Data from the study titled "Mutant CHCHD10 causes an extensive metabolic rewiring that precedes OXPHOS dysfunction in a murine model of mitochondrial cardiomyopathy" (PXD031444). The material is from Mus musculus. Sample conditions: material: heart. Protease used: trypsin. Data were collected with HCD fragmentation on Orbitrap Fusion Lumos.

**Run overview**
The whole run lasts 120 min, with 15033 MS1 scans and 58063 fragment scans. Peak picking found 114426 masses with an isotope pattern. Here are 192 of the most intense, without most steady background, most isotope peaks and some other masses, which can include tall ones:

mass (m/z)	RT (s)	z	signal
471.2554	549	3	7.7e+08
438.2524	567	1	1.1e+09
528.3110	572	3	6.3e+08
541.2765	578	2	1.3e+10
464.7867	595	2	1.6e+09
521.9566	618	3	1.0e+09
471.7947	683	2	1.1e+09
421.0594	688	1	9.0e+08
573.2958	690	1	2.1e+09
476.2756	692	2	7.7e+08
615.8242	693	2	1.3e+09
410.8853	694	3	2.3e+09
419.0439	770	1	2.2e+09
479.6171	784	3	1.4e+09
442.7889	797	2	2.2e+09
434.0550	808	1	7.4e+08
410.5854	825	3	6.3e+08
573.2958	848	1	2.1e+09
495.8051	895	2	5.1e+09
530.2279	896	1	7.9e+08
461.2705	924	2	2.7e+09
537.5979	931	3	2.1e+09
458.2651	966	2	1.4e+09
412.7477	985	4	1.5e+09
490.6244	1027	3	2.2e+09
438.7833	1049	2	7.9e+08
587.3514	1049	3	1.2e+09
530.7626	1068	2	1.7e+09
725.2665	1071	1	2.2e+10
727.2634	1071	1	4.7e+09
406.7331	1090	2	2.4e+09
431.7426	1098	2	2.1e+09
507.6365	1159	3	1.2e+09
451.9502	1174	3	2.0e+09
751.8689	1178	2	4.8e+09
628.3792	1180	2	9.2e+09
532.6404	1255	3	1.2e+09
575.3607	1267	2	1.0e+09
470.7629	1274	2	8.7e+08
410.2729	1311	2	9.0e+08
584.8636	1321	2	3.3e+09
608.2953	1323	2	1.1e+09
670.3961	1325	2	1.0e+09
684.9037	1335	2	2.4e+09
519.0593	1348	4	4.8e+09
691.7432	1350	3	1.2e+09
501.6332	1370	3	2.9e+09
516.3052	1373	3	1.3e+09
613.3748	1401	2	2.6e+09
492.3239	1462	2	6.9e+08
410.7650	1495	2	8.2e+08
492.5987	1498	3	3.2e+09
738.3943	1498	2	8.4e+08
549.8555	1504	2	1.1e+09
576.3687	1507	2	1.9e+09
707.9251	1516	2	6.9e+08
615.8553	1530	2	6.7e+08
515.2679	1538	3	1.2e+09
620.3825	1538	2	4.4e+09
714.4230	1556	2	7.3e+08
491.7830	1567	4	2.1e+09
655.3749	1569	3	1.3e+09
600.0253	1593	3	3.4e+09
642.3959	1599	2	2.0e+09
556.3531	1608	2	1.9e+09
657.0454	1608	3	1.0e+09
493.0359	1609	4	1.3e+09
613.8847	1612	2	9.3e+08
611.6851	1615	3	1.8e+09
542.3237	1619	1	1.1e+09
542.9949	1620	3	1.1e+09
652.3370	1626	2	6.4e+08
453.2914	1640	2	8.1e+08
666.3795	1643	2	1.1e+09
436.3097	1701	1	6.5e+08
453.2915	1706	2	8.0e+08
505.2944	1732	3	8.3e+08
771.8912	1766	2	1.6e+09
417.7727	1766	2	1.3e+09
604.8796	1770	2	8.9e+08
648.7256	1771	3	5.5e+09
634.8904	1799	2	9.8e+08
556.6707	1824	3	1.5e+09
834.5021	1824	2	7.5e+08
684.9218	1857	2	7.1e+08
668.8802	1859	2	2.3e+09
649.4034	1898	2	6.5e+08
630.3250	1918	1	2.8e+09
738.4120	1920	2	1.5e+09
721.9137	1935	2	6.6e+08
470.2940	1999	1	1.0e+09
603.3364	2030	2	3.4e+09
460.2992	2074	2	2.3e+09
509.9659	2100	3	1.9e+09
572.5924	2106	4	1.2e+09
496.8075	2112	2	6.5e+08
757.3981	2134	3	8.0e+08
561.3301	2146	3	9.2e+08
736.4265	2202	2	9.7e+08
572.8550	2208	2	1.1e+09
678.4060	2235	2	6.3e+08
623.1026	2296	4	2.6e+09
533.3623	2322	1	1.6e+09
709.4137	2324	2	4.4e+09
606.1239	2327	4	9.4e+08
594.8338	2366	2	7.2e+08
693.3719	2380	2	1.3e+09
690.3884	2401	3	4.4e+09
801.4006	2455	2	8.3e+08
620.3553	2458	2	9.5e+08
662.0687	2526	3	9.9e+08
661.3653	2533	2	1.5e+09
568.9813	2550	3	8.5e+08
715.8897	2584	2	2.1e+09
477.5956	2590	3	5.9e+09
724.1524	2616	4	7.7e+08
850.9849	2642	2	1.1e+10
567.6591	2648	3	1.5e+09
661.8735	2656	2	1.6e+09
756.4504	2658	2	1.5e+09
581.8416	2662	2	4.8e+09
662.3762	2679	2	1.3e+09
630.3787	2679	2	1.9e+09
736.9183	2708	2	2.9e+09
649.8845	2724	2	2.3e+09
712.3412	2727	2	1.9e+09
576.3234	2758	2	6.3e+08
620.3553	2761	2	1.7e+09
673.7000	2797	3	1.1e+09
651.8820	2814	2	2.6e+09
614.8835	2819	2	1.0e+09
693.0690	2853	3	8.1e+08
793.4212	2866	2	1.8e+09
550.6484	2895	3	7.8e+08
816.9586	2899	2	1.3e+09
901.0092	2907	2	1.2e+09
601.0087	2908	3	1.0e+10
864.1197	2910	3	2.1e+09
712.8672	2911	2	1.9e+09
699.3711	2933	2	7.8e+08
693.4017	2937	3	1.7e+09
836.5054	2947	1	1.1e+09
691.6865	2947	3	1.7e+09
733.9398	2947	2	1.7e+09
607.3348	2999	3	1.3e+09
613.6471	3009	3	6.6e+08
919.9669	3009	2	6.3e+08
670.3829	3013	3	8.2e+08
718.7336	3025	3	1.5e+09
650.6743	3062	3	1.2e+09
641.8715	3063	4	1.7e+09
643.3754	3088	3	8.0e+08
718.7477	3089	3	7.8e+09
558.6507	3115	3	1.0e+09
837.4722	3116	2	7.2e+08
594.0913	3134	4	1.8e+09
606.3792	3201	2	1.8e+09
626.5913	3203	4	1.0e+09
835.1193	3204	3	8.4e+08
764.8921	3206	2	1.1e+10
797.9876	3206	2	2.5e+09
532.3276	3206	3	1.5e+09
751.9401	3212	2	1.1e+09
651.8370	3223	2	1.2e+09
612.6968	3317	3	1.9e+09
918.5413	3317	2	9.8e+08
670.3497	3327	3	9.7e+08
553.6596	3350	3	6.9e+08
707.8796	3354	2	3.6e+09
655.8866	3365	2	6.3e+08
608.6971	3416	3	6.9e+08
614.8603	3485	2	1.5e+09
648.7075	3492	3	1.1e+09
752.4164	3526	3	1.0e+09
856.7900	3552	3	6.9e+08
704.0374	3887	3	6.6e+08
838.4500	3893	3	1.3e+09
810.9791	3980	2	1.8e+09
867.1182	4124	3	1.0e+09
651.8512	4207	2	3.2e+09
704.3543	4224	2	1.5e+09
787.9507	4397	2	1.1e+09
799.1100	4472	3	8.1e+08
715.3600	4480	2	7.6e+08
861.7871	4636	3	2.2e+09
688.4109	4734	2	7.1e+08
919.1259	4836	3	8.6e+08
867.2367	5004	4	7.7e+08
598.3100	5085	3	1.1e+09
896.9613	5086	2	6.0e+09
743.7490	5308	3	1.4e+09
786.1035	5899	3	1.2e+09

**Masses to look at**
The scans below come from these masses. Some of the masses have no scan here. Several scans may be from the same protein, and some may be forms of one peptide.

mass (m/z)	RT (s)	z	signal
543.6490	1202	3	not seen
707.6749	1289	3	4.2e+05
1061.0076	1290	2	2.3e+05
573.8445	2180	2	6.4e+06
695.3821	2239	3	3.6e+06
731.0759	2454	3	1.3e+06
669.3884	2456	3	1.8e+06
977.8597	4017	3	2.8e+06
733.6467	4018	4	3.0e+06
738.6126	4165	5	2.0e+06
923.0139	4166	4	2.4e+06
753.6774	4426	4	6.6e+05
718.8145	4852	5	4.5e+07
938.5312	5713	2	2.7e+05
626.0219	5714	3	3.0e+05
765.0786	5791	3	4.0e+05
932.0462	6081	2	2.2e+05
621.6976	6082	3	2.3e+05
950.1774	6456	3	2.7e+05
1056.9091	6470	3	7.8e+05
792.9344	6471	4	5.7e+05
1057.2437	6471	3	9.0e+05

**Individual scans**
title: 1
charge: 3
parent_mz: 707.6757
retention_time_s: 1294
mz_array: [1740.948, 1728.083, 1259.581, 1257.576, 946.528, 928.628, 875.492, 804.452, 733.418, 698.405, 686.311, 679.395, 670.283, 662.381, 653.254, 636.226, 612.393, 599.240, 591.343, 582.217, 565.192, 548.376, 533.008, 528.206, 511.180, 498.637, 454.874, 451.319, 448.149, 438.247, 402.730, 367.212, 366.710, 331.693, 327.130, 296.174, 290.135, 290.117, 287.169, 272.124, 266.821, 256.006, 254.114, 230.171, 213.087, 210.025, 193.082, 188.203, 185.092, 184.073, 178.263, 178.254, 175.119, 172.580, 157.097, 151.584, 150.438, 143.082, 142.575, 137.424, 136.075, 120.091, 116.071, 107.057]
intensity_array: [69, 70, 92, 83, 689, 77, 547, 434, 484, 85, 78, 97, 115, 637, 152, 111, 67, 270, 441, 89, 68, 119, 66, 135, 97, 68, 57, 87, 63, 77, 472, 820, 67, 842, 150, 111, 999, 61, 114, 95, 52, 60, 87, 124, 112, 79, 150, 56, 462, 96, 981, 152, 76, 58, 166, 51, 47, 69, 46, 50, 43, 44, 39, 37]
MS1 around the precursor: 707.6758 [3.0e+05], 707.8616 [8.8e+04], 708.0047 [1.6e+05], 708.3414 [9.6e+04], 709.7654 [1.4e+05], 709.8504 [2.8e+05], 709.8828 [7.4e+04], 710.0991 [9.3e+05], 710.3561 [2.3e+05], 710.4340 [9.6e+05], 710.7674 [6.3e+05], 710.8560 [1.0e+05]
Fragment assignments: y2 (193.082); y3 (290.135); b4 (591.343); b5 (662.381); b6 (733.418); b7 (804.452); b8 (875.492); b9 (946.528); y3-H2O (272.124); int(PDN) (327.130); int(PDNSN) (528.206); int(PDNSNA) (599.240)
Putative peptide: (+304.21)-GASAAAAAAPDNSNAASEPSS
Certainty: 0.90

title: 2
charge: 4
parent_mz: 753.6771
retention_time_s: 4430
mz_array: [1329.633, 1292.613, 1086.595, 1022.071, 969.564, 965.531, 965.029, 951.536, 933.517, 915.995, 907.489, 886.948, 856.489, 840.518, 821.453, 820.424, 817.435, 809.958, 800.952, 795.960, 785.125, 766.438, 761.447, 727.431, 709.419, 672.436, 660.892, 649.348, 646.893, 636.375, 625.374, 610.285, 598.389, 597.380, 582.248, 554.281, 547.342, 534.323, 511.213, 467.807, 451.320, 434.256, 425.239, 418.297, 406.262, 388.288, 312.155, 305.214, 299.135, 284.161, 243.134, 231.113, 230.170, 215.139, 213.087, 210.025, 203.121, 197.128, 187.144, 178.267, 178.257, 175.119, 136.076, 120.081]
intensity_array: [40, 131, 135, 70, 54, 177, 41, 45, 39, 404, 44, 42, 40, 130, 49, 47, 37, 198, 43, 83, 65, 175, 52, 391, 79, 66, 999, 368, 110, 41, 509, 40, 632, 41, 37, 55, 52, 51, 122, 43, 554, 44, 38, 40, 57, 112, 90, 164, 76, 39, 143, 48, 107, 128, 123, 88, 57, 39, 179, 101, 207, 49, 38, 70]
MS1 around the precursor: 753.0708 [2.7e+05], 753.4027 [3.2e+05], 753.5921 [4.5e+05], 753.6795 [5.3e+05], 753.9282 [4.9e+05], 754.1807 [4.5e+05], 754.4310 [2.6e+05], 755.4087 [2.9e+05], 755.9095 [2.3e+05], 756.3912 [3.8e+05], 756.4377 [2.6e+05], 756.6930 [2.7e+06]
Fragment assignments: y1 (451.320); y2 (598.389); y3 (727.431); y4 (840.518); y5 (969.564); b1 (406.262); b2 (534.323); b3 (649.348); b5 (817.435); b6 2+ (625.374); b7 2+ (660.892); b8 2+ (709.419); b9 2+ (766.438); b10 2+ (809.958); b12 2+ (915.995); b13 2+ (965.531); b14 2+ (1022.071); b15 2+ (1086.595); b10-H2O 2+ (800.952); b12-NH3 2+ (907.489); int(DP) (213.087); int(LE-CO) (215.139); int(LE) (243.134); int(PNS) (299.135); int(PDV) (312.155); int(PDVL) (425.239); int(PNSPD) (511.213); int(PDVLE) (554.281); int(PNSPDV) (610.285); int(PAK(+304.21)A) (672.436); imm(F) (120.081); whole tag (305.214)
Putative peptide: (+304.21)-TQDPAK(+304.21)APNSPDVLEIEFK(+304.21)
Certainty: 0.99

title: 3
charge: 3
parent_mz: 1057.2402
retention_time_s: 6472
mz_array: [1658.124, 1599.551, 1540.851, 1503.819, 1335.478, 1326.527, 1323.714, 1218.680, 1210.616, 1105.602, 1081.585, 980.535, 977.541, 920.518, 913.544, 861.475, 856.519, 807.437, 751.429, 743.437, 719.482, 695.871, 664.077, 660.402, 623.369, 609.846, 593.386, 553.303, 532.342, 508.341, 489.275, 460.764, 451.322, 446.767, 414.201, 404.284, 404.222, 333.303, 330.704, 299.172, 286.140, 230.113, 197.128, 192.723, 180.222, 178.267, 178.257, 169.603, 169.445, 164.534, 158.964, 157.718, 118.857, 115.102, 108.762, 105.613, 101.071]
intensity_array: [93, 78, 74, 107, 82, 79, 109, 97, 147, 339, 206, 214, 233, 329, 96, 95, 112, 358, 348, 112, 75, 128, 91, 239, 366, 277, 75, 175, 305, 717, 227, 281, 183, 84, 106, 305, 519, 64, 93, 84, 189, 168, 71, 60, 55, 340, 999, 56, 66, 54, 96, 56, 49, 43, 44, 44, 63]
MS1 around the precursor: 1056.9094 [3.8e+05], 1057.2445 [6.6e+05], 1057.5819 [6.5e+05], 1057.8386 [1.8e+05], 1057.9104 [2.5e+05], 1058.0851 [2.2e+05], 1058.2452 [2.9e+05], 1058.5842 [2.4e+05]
Fragment assignments: y1 (451.322); y2 (508.341); y3 (623.369); y4 (751.429); y6 (980.535); y7 (1081.585); y8 (1210.616); y9 (1323.714); b1 (404.284); b2 (532.342); b3 (660.402); b4 (807.437); b5 (920.518); b6 (977.541); b7 (1105.602); b8 (1218.680); b11 (1503.819); y5-H2O (861.475); b4-CH4SO (743.437); b5-CH4SO (856.519); b6-CH4SO (913.544); int(TQ) (230.113); int(IDG) (286.140); int(IGQ) (299.172); int(GQID) (414.201); imm(Q) (101.071)
Putative peptide: (+304.21)-VQQM(+15.99)IGQIDGLITQLETTQQDGK(+304.21) isolated at M+1
Certainty: 0.95
Alternative assignments: (+304.21)-VQQM(+15.99)IGQIDGLITQ(+0.98)LETTQQDGK(+304.21), probability 0.05
A deamidated peptide is hard to tell from a heavier isotope of the unmodified one.

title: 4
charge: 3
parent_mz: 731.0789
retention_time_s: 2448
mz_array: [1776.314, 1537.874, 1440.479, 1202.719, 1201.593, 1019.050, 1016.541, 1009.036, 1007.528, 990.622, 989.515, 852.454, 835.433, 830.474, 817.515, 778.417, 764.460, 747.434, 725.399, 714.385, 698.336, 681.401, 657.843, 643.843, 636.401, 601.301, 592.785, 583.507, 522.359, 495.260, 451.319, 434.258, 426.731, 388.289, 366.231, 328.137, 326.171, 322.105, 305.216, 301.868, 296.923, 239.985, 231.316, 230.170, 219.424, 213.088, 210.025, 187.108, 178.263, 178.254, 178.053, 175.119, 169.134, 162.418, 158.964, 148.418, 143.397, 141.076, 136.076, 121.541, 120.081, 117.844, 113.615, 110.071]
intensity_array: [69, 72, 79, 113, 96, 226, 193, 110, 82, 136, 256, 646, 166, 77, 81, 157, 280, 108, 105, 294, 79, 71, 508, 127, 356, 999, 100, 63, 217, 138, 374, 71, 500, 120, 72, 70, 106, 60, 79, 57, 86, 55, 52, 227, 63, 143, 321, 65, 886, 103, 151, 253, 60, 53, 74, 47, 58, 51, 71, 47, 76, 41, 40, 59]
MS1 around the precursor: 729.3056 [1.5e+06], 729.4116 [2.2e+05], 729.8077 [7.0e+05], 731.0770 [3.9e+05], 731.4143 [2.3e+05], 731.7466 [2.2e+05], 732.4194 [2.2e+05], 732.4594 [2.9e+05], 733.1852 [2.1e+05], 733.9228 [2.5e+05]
Fragment assignments: y1 (451.319); y2 (522.359); y3 (636.401); y4 (764.460); y6 (990.622); y8 (1202.719); b4 (852.454); b4 2+ (426.731); b5 (989.515); b5 2+ (495.260); b7 (1201.593); b7 2+ (601.301); b8 2+ (657.843); b9 2+ (714.385); b10 2+ (778.417); b11 2+ (835.433); y4-NH3 (747.434); b7-NH3 2+ (592.785); p-NH3 3+ (725.399); int(PD) (213.088); int(PDL) (326.171); imm(H) (110.071); imm(F) (120.081); whole tag (305.216)
Putative peptide: (+304.21)-FREDHPDLIQNAK(+304.21)
Certainty: 0.99

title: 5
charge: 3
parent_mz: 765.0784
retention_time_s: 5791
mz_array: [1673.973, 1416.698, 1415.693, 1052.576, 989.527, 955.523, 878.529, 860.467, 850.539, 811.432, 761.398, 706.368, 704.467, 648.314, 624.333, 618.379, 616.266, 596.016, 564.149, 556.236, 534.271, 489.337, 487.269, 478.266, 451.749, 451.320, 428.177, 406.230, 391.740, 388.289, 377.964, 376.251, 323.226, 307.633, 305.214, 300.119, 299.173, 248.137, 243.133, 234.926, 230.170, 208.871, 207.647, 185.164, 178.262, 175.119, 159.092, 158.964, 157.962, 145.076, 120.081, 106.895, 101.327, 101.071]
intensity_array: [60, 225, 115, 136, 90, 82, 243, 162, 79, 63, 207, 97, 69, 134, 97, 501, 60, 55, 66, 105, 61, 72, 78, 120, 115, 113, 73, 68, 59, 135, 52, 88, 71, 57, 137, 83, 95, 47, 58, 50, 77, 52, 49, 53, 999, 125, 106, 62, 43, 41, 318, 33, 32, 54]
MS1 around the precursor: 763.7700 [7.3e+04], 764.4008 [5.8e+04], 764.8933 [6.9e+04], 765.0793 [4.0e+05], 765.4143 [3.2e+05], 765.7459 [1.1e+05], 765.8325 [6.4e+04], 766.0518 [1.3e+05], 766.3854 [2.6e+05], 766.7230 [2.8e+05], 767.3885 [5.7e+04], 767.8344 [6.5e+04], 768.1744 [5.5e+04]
Fragment assignments: y1 (175.119); y4 (534.271); y5 (648.314); y6 (761.398); y7 (860.467); y12 (1415.693); b1 (376.251); b2 (489.337); b3 (618.379); b5 (878.529); a5 (850.539); int(PSD) (300.119); int(PSDQ) (428.177); int(PSDQQ) (556.236); imm(Q) (101.071); imm(F) (120.081); whole tag (305.214)
Putative peptide: (+304.21)-ALEFIPSDQQVINEMVR
Certainty: 0.99

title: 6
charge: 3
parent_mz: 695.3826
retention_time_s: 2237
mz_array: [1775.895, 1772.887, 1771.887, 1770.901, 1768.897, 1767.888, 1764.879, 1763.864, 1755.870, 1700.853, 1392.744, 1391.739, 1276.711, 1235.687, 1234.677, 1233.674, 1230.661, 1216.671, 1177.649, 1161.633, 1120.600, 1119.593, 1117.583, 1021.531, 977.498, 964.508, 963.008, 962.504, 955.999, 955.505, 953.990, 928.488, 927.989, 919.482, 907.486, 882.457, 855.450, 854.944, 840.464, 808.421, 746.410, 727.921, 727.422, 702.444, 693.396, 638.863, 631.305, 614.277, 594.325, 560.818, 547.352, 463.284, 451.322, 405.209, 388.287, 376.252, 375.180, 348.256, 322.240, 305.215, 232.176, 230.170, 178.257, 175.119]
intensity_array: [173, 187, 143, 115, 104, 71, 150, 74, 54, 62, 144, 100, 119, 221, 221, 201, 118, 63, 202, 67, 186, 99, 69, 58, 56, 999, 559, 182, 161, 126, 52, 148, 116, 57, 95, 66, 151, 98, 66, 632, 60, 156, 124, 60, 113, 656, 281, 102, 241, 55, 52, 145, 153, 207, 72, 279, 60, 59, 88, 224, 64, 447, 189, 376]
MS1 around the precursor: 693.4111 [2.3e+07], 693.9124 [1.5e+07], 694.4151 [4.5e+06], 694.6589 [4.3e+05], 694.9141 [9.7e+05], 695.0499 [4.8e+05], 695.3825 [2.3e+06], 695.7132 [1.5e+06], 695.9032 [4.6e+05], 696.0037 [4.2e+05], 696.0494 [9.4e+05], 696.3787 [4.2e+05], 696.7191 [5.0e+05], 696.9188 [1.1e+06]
Fragment assignments: y1 (175.119); y3 (405.209); y5 (631.305); y7 2+ (560.818); y8 (1177.649); y9 (1276.711); y9 2+ (638.863); y10 (1391.739); y13 2+ (854.944); b1 (376.252); b2 (463.284); b3 (594.325); b4 (693.396); b5 (808.421); b6 (907.486); b7 (964.508); b8 (1021.531); b9 2+ (727.422); b11 2+ (840.464); b13 2+ (955.505); y5-NH3 (614.277); a1 (348.256); int(GGK(+304.21)) (547.352); whole tag (305.215); b9 2+ isotope (727.921); y13 2+ isotope (855.450); b13 2+ isotope (955.999); y10 isotope (1392.744)
Putative peptide: (+304.21)-ASMVDVGGK(+304.21)PETER
Certainty: 0.99

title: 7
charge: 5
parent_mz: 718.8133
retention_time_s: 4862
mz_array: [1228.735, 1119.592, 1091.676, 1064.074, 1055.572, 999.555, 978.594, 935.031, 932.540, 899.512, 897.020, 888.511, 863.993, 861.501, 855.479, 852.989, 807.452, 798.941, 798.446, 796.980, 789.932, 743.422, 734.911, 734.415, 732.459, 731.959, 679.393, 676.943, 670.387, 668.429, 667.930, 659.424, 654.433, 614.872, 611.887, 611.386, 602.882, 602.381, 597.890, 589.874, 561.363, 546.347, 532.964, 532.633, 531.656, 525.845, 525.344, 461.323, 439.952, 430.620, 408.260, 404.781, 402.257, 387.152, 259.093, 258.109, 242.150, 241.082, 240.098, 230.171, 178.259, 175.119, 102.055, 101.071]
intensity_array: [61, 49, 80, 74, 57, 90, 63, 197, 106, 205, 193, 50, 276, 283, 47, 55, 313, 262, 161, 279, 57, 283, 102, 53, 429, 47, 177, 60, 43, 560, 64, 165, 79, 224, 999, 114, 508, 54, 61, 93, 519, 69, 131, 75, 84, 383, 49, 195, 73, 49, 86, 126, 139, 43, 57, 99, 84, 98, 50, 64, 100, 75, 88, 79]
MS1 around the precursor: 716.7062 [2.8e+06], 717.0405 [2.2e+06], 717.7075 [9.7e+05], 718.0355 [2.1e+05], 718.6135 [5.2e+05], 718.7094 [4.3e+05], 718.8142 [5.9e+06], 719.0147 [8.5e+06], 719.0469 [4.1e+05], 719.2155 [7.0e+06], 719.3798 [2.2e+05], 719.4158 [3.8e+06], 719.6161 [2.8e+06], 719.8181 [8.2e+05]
Fragment assignments: y1 (175.119); y5 (978.594); y6 (1091.676); y6 2+ (546.347); y7 (1228.735); y7 2+ (614.872); y8 2+ (679.393); y9 2+ (743.422); y10 2+ (807.452); y11 2+ (863.993); y12 2+ (899.512); y13 2+ (935.031); y14 2+ (999.555); y15 2+ (1064.074); b2 2+ (404.781); b3 2+ (461.323); b4 2+ (525.845); b5 2+ (561.363); b6 2+ (611.887); b7 2+ (668.429); b8 2+ (732.459); b9 2+ (796.980); b10 2+ (861.501); b11 2+ (897.020); b12 2+ (932.540); y8-H2O 2+ (670.387); y9-H2O 2+ (734.415); y9-NH3 2+ (734.911); y10-H2O 2+ (798.446); y10-NH3 2+ (798.941); y11-NH3 2+ (855.479); y16-NH3 2+ (1119.592); b6-H2O 2+ (602.882); b7-H2O 2+ (659.424); b10-NH3 2+ (852.989); b11-NH3 2+ (888.511); int(QE-H2O) (240.098); int(EE-H2O) (241.082); int(LQ) (242.150); int(QE) (258.109); int(EE) (259.093); int(QEE) (387.152); imm(Q) (101.071); imm(E) (102.055)
Putative peptide: (+304.21)-AK(+304.21)LEATLQEEAAIQQEHLEELK(+304.21)R
Certainty: 0.99

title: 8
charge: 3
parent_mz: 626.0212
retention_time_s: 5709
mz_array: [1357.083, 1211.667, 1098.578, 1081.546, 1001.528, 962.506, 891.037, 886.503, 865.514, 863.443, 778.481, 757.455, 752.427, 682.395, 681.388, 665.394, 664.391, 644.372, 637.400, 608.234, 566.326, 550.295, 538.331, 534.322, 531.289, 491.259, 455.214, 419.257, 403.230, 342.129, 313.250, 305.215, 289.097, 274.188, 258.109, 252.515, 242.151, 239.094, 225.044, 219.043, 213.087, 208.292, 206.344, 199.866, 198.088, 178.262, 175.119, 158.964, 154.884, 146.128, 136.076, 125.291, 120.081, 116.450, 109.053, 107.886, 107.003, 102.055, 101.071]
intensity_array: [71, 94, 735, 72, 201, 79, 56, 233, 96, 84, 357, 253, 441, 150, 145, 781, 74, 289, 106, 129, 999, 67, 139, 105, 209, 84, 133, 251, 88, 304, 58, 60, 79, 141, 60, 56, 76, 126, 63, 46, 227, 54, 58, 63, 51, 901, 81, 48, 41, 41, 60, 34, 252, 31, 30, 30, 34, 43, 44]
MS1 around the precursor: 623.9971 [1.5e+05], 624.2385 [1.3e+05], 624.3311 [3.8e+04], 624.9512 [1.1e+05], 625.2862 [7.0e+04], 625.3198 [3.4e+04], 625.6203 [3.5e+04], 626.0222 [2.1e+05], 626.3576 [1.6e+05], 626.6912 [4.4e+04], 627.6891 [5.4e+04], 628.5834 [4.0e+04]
Fragment assignments: y1 (175.119); y2 (274.188); y3 (403.230); y4 (531.289); y5 (644.372); y6 (757.455); y7 (886.503); y8 (1001.528); y9 (1098.578); y10 (1211.667); b1 (419.257); b2 (566.326); b3 (665.394); b4 (778.481); y9-NH3 (1081.546); a2 (538.331); a3 (637.400); int(PD) (213.087); int(IQ) (242.151); int(QE) (258.109); int(PDE) (342.129); int(LPDE) (455.214); imm(Q) (101.071); imm(E) (102.055); imm(F) (120.081); whole tag (305.215)
Putative peptide: (+304.21)-NFVLPDEIIQEVR
Certainty: 0.99

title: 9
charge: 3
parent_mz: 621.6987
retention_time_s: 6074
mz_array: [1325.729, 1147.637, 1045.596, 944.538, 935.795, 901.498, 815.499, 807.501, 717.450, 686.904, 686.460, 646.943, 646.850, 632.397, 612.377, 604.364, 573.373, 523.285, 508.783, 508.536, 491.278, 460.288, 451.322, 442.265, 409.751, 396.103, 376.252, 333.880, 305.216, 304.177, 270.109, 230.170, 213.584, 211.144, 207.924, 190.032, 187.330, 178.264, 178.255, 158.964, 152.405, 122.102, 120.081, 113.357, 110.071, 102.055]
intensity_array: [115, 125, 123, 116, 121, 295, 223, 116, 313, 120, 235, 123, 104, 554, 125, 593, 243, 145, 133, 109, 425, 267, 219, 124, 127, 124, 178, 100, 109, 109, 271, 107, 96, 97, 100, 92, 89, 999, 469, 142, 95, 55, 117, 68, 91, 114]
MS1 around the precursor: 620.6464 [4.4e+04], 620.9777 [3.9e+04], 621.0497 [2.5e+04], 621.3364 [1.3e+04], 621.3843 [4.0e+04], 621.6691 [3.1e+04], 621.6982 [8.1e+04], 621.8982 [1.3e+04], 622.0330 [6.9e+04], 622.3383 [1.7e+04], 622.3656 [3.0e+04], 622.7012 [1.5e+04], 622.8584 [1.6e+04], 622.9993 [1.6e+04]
Fragment assignments: y4 (460.288); y5 (573.373); y6 (686.460); y7 (815.499); y8 (944.538); y9 (1045.596); y12 2+ (686.904); b1 (376.252); b2 (491.278); b3 (604.364); b4 (717.450); imm(E) (102.055); whole tag (305.216)
Putative peptide: (+304.21)-ADLLTTEEILTLAR
Certainty: 0.99

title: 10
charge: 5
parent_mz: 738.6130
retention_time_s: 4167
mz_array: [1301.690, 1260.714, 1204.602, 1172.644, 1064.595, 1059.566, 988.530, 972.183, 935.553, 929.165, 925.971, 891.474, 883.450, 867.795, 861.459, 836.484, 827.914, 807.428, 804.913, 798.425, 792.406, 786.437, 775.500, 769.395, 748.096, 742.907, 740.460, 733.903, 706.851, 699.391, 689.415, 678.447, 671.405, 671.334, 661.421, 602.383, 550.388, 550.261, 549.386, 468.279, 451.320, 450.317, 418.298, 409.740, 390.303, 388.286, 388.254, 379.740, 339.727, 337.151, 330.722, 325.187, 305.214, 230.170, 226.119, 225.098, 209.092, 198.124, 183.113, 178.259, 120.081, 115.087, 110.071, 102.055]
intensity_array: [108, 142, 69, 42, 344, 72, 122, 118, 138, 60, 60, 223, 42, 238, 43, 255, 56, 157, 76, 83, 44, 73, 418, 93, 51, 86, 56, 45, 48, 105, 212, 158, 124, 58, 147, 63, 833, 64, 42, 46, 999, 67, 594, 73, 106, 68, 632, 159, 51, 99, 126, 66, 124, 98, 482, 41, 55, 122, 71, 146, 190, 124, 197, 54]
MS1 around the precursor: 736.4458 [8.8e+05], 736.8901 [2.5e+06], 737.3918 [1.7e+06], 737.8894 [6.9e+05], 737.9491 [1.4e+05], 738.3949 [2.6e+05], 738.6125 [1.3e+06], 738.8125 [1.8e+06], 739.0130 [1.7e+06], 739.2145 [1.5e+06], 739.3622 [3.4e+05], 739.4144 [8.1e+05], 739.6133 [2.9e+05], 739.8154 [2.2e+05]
Fragment assignments: y1 (451.320); y2 (550.388); y3 (678.447); y3 2+ (339.727); y4 (775.500); y4 2+ (388.254); b1 (418.298); b3 (602.383); b4 (689.415); b5 (836.484); b6 (935.553); b7 (1064.595); b9 (1260.714); b10 2+ (699.391); b11 2+ (742.907); b12 2+ (807.428); b15 3+ (748.096); b16 3+ (786.437); b18 3+ (867.795); b19 3+ (891.474); b20 3+ (929.165); b21 3+ (972.183); y3-NH3 (661.421); y4-NH3 2+ (379.740); b4-H2O (671.405); b11-H2O 2+ (733.903); b12-H2O 2+ (798.425); a1 (390.303); int(PQ-CO) (198.124); int(HS) (225.098); int(PQ) (226.119); int(PQV) (325.187); int(PVHSE) (550.261); int(K(+304.21)DED) (792.406); int(PVK(+304.21)DED) (988.530); imm(E) (102.055); imm(H) (110.071); imm(F) (120.081); whole tag (305.214)
Putative peptide: (+304.21)-LPSSFVEPVHSEPVK(+304.21)DEDALEPQVK(+304.21)
Certainty: 0.99

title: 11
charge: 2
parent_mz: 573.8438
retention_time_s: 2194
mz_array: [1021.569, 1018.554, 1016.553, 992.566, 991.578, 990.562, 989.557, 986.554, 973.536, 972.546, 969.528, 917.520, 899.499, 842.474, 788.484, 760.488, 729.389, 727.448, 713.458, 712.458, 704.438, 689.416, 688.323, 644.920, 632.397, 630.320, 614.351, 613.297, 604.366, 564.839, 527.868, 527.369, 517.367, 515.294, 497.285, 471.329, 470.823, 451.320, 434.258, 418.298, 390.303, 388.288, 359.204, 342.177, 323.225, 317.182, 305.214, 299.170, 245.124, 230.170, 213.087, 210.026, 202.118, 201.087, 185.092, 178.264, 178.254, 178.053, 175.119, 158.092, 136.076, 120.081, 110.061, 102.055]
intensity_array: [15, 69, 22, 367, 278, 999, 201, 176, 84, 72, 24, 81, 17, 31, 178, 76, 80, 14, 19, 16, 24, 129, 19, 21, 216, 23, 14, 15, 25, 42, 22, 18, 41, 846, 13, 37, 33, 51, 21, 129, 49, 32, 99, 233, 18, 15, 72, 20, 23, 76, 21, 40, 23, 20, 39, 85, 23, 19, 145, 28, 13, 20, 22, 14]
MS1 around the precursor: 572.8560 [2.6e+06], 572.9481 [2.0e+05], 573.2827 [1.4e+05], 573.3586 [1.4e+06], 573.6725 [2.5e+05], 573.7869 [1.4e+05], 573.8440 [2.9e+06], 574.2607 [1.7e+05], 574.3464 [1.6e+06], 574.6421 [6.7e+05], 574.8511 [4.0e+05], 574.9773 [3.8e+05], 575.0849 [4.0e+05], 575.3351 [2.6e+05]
Fragment assignments: y1 (175.119); y3 (359.204); y5 (515.294); y6 (630.320); y7 (729.389); b1 (418.298); b2 (517.367); b3 (632.397); b4 (689.416); b5 (788.484); y1-NH3 (158.092); y2-NH3 (245.124); y3-NH3 (342.177); y5-H2O (497.285); y6-NH3 (613.297); a1 (390.303); a5 (760.488); p-H2O 2+ (564.839); int(PS) (185.092); whole tag (305.214)
Putative peptide: (+304.21)-LVDGVPSR
Certainty: 0.99

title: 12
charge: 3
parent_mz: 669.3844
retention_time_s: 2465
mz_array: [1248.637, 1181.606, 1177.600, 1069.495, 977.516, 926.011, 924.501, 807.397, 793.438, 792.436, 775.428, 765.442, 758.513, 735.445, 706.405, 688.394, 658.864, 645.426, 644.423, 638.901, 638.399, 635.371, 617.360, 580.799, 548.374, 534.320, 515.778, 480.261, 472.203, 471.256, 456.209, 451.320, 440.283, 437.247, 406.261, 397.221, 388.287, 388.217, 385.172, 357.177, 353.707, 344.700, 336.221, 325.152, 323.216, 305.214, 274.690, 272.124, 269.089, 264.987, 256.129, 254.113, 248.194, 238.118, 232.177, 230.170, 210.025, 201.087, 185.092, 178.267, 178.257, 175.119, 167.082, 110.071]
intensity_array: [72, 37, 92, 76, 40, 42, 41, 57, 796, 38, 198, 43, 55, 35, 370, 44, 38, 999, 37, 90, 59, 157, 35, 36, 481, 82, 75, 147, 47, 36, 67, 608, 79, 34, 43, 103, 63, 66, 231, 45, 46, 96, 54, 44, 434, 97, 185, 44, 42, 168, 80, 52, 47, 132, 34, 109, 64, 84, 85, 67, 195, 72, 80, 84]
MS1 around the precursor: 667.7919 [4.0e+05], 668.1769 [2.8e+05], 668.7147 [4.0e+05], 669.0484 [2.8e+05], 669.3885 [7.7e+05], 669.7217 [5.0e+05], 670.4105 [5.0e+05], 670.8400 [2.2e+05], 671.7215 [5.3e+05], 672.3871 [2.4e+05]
Fragment assignments: y1 (451.320); y2 (548.374); y2 2+ (274.690); y3 (645.426); y3 2+ (323.216); y4 (758.513); b1 (406.261); b3 (534.320); b4 (635.371); b5 (706.405); b6 (793.438); b8 (977.516); b10 (1177.600); b11 (1248.637); y14-NH3 2+ (792.436); b4-H2O (617.360); b5-H2O (688.394); b6-H2O (775.428); a6 (765.442); int(SP-H2O) (167.082); int(SP) (185.092); int(AE) (201.087); int(ASP-H2O) (238.118); int(SPS-H2O) (254.113); int(ASP) (256.129); int(SPS) (272.124); int(TASP) (357.177); int(PSAE) (385.172); int(PSAEA) (456.209); whole tag (305.214)
Putative peptide: (+304.21)-TGATASPSAEALPPK(+304.21)
Certainty: 0.99

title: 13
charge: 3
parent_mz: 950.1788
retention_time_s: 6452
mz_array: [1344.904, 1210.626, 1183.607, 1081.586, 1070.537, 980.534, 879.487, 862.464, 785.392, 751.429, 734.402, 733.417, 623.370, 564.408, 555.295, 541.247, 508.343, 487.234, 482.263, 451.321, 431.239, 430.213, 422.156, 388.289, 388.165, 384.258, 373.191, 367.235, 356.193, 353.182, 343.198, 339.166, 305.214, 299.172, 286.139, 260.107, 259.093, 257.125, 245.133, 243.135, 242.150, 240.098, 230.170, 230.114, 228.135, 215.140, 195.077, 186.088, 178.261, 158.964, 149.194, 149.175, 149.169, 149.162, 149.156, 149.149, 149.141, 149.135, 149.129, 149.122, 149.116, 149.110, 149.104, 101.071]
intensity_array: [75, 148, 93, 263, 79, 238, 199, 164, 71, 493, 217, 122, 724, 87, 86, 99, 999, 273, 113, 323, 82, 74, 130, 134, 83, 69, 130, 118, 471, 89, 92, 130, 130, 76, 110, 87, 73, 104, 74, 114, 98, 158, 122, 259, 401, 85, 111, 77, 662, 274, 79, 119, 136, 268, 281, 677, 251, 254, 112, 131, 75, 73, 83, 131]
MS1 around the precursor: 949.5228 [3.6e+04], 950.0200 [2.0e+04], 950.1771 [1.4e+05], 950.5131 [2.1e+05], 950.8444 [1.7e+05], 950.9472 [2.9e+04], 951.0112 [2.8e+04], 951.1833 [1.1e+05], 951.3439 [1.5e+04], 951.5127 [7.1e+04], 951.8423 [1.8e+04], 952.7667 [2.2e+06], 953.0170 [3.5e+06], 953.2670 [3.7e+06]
Fragment assignments: y1 (451.321); y2 (508.343); y3 (623.370); y4 (751.429); y5 (879.487); y6 (980.534); y7 (1081.586); y8 (1210.626); b2 (228.135); b3 (356.193); b4 (487.234); b10 (1070.537); b11 (1183.607); y4-H2O (733.417); y4-NH3 (734.402); y5-NH3 (862.464); y5-H2O 2+ (431.239); y6-NH3 2+ (482.263); b3-NH3 (339.166); int(GQ) (186.088); int(IT) (215.140); int(TQ) (230.114); int(QI) (242.150); int(LE) (243.135); int(MI) (245.133); int(QQ) (257.125); int(QM) (260.107); int(IDG) (286.139); int(IGQ) (299.172); int(ITQ) (343.198); int(QMI) (373.191); int(QQM) (388.165); int(QMIG) (430.213); imm(Q) (101.071); whole tag (305.214)
Putative peptide: VQQMIGQIDGLITQLETTQQDGK(+304.21)
Certainty: 0.99

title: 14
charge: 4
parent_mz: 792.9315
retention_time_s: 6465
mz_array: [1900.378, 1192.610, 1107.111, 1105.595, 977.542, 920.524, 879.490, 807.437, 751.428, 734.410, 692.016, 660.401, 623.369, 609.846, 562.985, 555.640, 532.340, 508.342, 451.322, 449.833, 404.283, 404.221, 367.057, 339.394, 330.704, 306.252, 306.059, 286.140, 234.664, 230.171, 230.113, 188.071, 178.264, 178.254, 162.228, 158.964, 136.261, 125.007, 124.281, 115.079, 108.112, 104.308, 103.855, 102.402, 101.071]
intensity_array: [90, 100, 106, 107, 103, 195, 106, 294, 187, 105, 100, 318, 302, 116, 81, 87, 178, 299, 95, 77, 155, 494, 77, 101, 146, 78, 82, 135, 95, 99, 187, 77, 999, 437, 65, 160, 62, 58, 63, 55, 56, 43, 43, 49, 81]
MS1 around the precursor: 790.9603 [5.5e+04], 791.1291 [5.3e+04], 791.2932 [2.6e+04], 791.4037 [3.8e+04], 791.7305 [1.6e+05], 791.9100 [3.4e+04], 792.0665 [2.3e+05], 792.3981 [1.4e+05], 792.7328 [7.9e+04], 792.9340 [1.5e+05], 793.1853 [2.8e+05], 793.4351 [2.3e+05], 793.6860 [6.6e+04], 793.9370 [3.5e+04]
Against scan 13, the neutral mass is about 320.18 Da heavier. Shared peaks include that scan's y1, y2, y3, y4 and y5.
Fragment assignments: y1 (451.322); y2 (508.342); y3 (623.369); y4 (751.428); y5 (879.490); b1 (404.283); b2 (532.340); b3 (660.401); b4 (807.437); b5 (920.524); b6 (977.542); b7 (1105.595); y8-H2O (1192.610); int(IDG) (286.140); imm(Q) (101.071)
Putative peptide: (+304.21)-VQQM(+15.99)IGQIDGLITQLETTQQDGK(+304.21)
Certainty: 0.99

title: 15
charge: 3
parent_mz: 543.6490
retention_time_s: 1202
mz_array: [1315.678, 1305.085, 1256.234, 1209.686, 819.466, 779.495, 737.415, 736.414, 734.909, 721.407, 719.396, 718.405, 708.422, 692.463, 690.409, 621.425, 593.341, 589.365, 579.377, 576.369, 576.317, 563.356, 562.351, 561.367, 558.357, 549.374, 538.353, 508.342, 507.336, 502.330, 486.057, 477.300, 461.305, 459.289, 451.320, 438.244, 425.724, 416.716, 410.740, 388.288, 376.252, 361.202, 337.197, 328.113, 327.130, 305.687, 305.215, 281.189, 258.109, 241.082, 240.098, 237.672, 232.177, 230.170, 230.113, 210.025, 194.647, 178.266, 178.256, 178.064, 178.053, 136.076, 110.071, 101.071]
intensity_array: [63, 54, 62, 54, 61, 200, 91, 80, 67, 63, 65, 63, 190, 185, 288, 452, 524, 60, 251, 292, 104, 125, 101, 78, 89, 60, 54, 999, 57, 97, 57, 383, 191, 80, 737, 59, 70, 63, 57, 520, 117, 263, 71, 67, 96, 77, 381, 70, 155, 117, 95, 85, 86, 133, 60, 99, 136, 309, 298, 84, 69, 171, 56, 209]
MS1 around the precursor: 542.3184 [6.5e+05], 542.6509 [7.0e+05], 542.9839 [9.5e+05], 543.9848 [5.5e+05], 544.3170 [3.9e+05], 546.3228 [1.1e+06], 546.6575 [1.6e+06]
Fragment assignments: y1 (451.320); y2 (508.342); y3 (621.425); y4 (692.463); y5 (779.495); b2 (593.341); b3 2+ (361.202); b4 2+ (425.724); b2-NH3 (576.317); b4-H2O 2+ (416.716); int(K(+304.21)QE) (690.409); imm(Q) (101.071); whole tag (305.215)
Putative peptide: C(+57.02)K(+304.21)QESALGK(+304.21)
Certainty: 0.99

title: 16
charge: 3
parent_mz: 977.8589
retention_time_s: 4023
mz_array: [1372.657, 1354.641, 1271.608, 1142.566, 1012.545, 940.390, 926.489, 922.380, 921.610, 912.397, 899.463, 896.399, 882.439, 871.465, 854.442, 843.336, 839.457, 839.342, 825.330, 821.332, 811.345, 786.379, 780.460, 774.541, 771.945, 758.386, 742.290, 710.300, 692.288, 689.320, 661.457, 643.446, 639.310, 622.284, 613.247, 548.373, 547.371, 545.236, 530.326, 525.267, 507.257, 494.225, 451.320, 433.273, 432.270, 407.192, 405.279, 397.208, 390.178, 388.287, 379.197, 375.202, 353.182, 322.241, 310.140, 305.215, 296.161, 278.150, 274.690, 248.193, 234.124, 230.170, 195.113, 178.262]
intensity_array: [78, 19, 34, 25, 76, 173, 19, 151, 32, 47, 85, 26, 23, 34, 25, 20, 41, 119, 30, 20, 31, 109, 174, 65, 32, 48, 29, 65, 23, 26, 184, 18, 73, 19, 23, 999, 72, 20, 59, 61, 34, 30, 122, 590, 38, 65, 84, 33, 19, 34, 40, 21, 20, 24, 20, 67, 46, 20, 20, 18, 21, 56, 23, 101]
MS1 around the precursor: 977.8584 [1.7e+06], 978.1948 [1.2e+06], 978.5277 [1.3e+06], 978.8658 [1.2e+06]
Fragment assignments: y1 (451.320); y2 (548.373); y2 2+ (274.690); y3 (661.457); y4 (774.541); y5 (921.610); y11 2+ (780.460); b1 (433.273); b2 (530.326); b5 (839.457); b6 (926.489); b8 (1142.566); b9 (1271.608); b10 (1372.657); y3-H2O (643.446); y11-NH3 2+ (771.945); b10-H2O (1354.641); a1 (405.279); int(PP) (195.113); int(TPP-H2O) (278.150); int(TPP) (296.161); int(PPD) (310.140); int(NFI) (375.202); int(QNF) (390.178); int(TPPT) (397.208); int(PPPD) (407.192); int(PPPDS) (494.225); int(PPTTQ) (525.267); int(PPDSSE) (613.247); int(PPTTQN) (639.310); whole tag (305.215)
Putative peptide: (+304.21)-QPPPDSSEETPPTTQNFIIPK(+304.21)
Certainty: 0.99

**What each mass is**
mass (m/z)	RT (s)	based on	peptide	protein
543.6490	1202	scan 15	C(+57.02)K(+304.21)QESALGK(+304.21)	Akap1
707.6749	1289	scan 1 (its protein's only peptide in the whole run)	(+304.21)-GASAAAAAAPDNSNAASEPSS	Sephs2 (rests on one peptide)
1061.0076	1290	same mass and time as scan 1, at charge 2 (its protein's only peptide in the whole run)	(+304.21)-GASAAAAAAPDNSNAASEPSS	Sephs2 (rests on one peptide)
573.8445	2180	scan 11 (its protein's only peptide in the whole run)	(+304.21)-LVDGVPSR	Anti-colorectal carcinoma light chain (Q7TS98) (rests on one peptide)
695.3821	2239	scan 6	(+304.21)-ASMVDVGGK(+304.21)PETER	Mocs1
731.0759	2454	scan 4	(+304.21)-FREDHPDLIQNAK(+304.21)	Ubtf
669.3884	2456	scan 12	(+304.21)-TGATASPSAEALPPK(+304.21)	Akap1
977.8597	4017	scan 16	(+304.21)-QPPPDSSEETPPTTQNFIIPK(+304.21)	Ptpa
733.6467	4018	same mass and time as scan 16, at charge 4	(+304.21)-QPPPDSSEETPPTTQNFIIPK(+304.21)	Ptpa
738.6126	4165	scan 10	(+304.21)-LPSSFVEPVHSEPVK(+304.21)DEDALEPQVK(+304.21)	Akap1
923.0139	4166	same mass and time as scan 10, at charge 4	(+304.21)-LPSSFVEPVHSEPVK(+304.21)DEDALEPQVK(+304.21)	Akap1
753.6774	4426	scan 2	(+304.21)-TQDPAK(+304.21)APNSPDVLEIEFK(+304.21)	Ass1
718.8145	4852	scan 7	(+304.21)-AK(+304.21)LEATLQEEAAIQQEHLEELK(+304.21)R	Letm1
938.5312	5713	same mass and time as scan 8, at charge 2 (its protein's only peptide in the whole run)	(+304.21)-NFVLPDEIIQEVR	Mrgbp (rests on one peptide)
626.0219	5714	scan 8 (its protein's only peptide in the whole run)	(+304.21)-NFVLPDEIIQEVR	Mrgbp (rests on one peptide)
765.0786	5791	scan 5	(+304.21)-ALEFIPSDQQVINEMVR	Pum1
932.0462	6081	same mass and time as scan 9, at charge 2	(+304.21)-ADLLTTEEILTLAR	Mocs1
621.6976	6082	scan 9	(+304.21)-ADLLTTEEILTLAR	Mocs1
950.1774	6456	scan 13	VQQMIGQIDGLITQLETTQQDGK(+304.21)	Letm1
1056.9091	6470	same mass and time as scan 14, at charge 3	(+304.21)-VQQM(+15.99)IGQIDGLITQLETTQQDGK(+304.21)	Letm1
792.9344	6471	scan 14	(+304.21)-VQQM(+15.99)IGQIDGLITQLETTQQDGK(+304.21)	Letm1
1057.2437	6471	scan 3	(+304.21)-VQQM(+15.99)IGQIDGLITQLETTQQDGK(+304.21) isolated at M+1	Letm1

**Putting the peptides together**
- Scans 3, 7, 13 and 14: 2 peptides of Mitochondrial proton/calcium exchanger protein (Letm1, Q9Z2I0). These scans cover residues 463-485 and 611-633 of its 738 residues.
- Scans 6 and 9: 2 peptides of Molybdenum cofactor biosynthesis protein 1 (Mocs1, Q5RKZ7). These scans cover residues 99-112 and 491-504 of its 636 residues.
- Scans 10, 12 and 15: 3 peptides of A-kinase anchor protein 1, mitochondrial (Akap1, O08715). These scans cover residues 160-168, 256-280 and 373-387 of its 857 residues.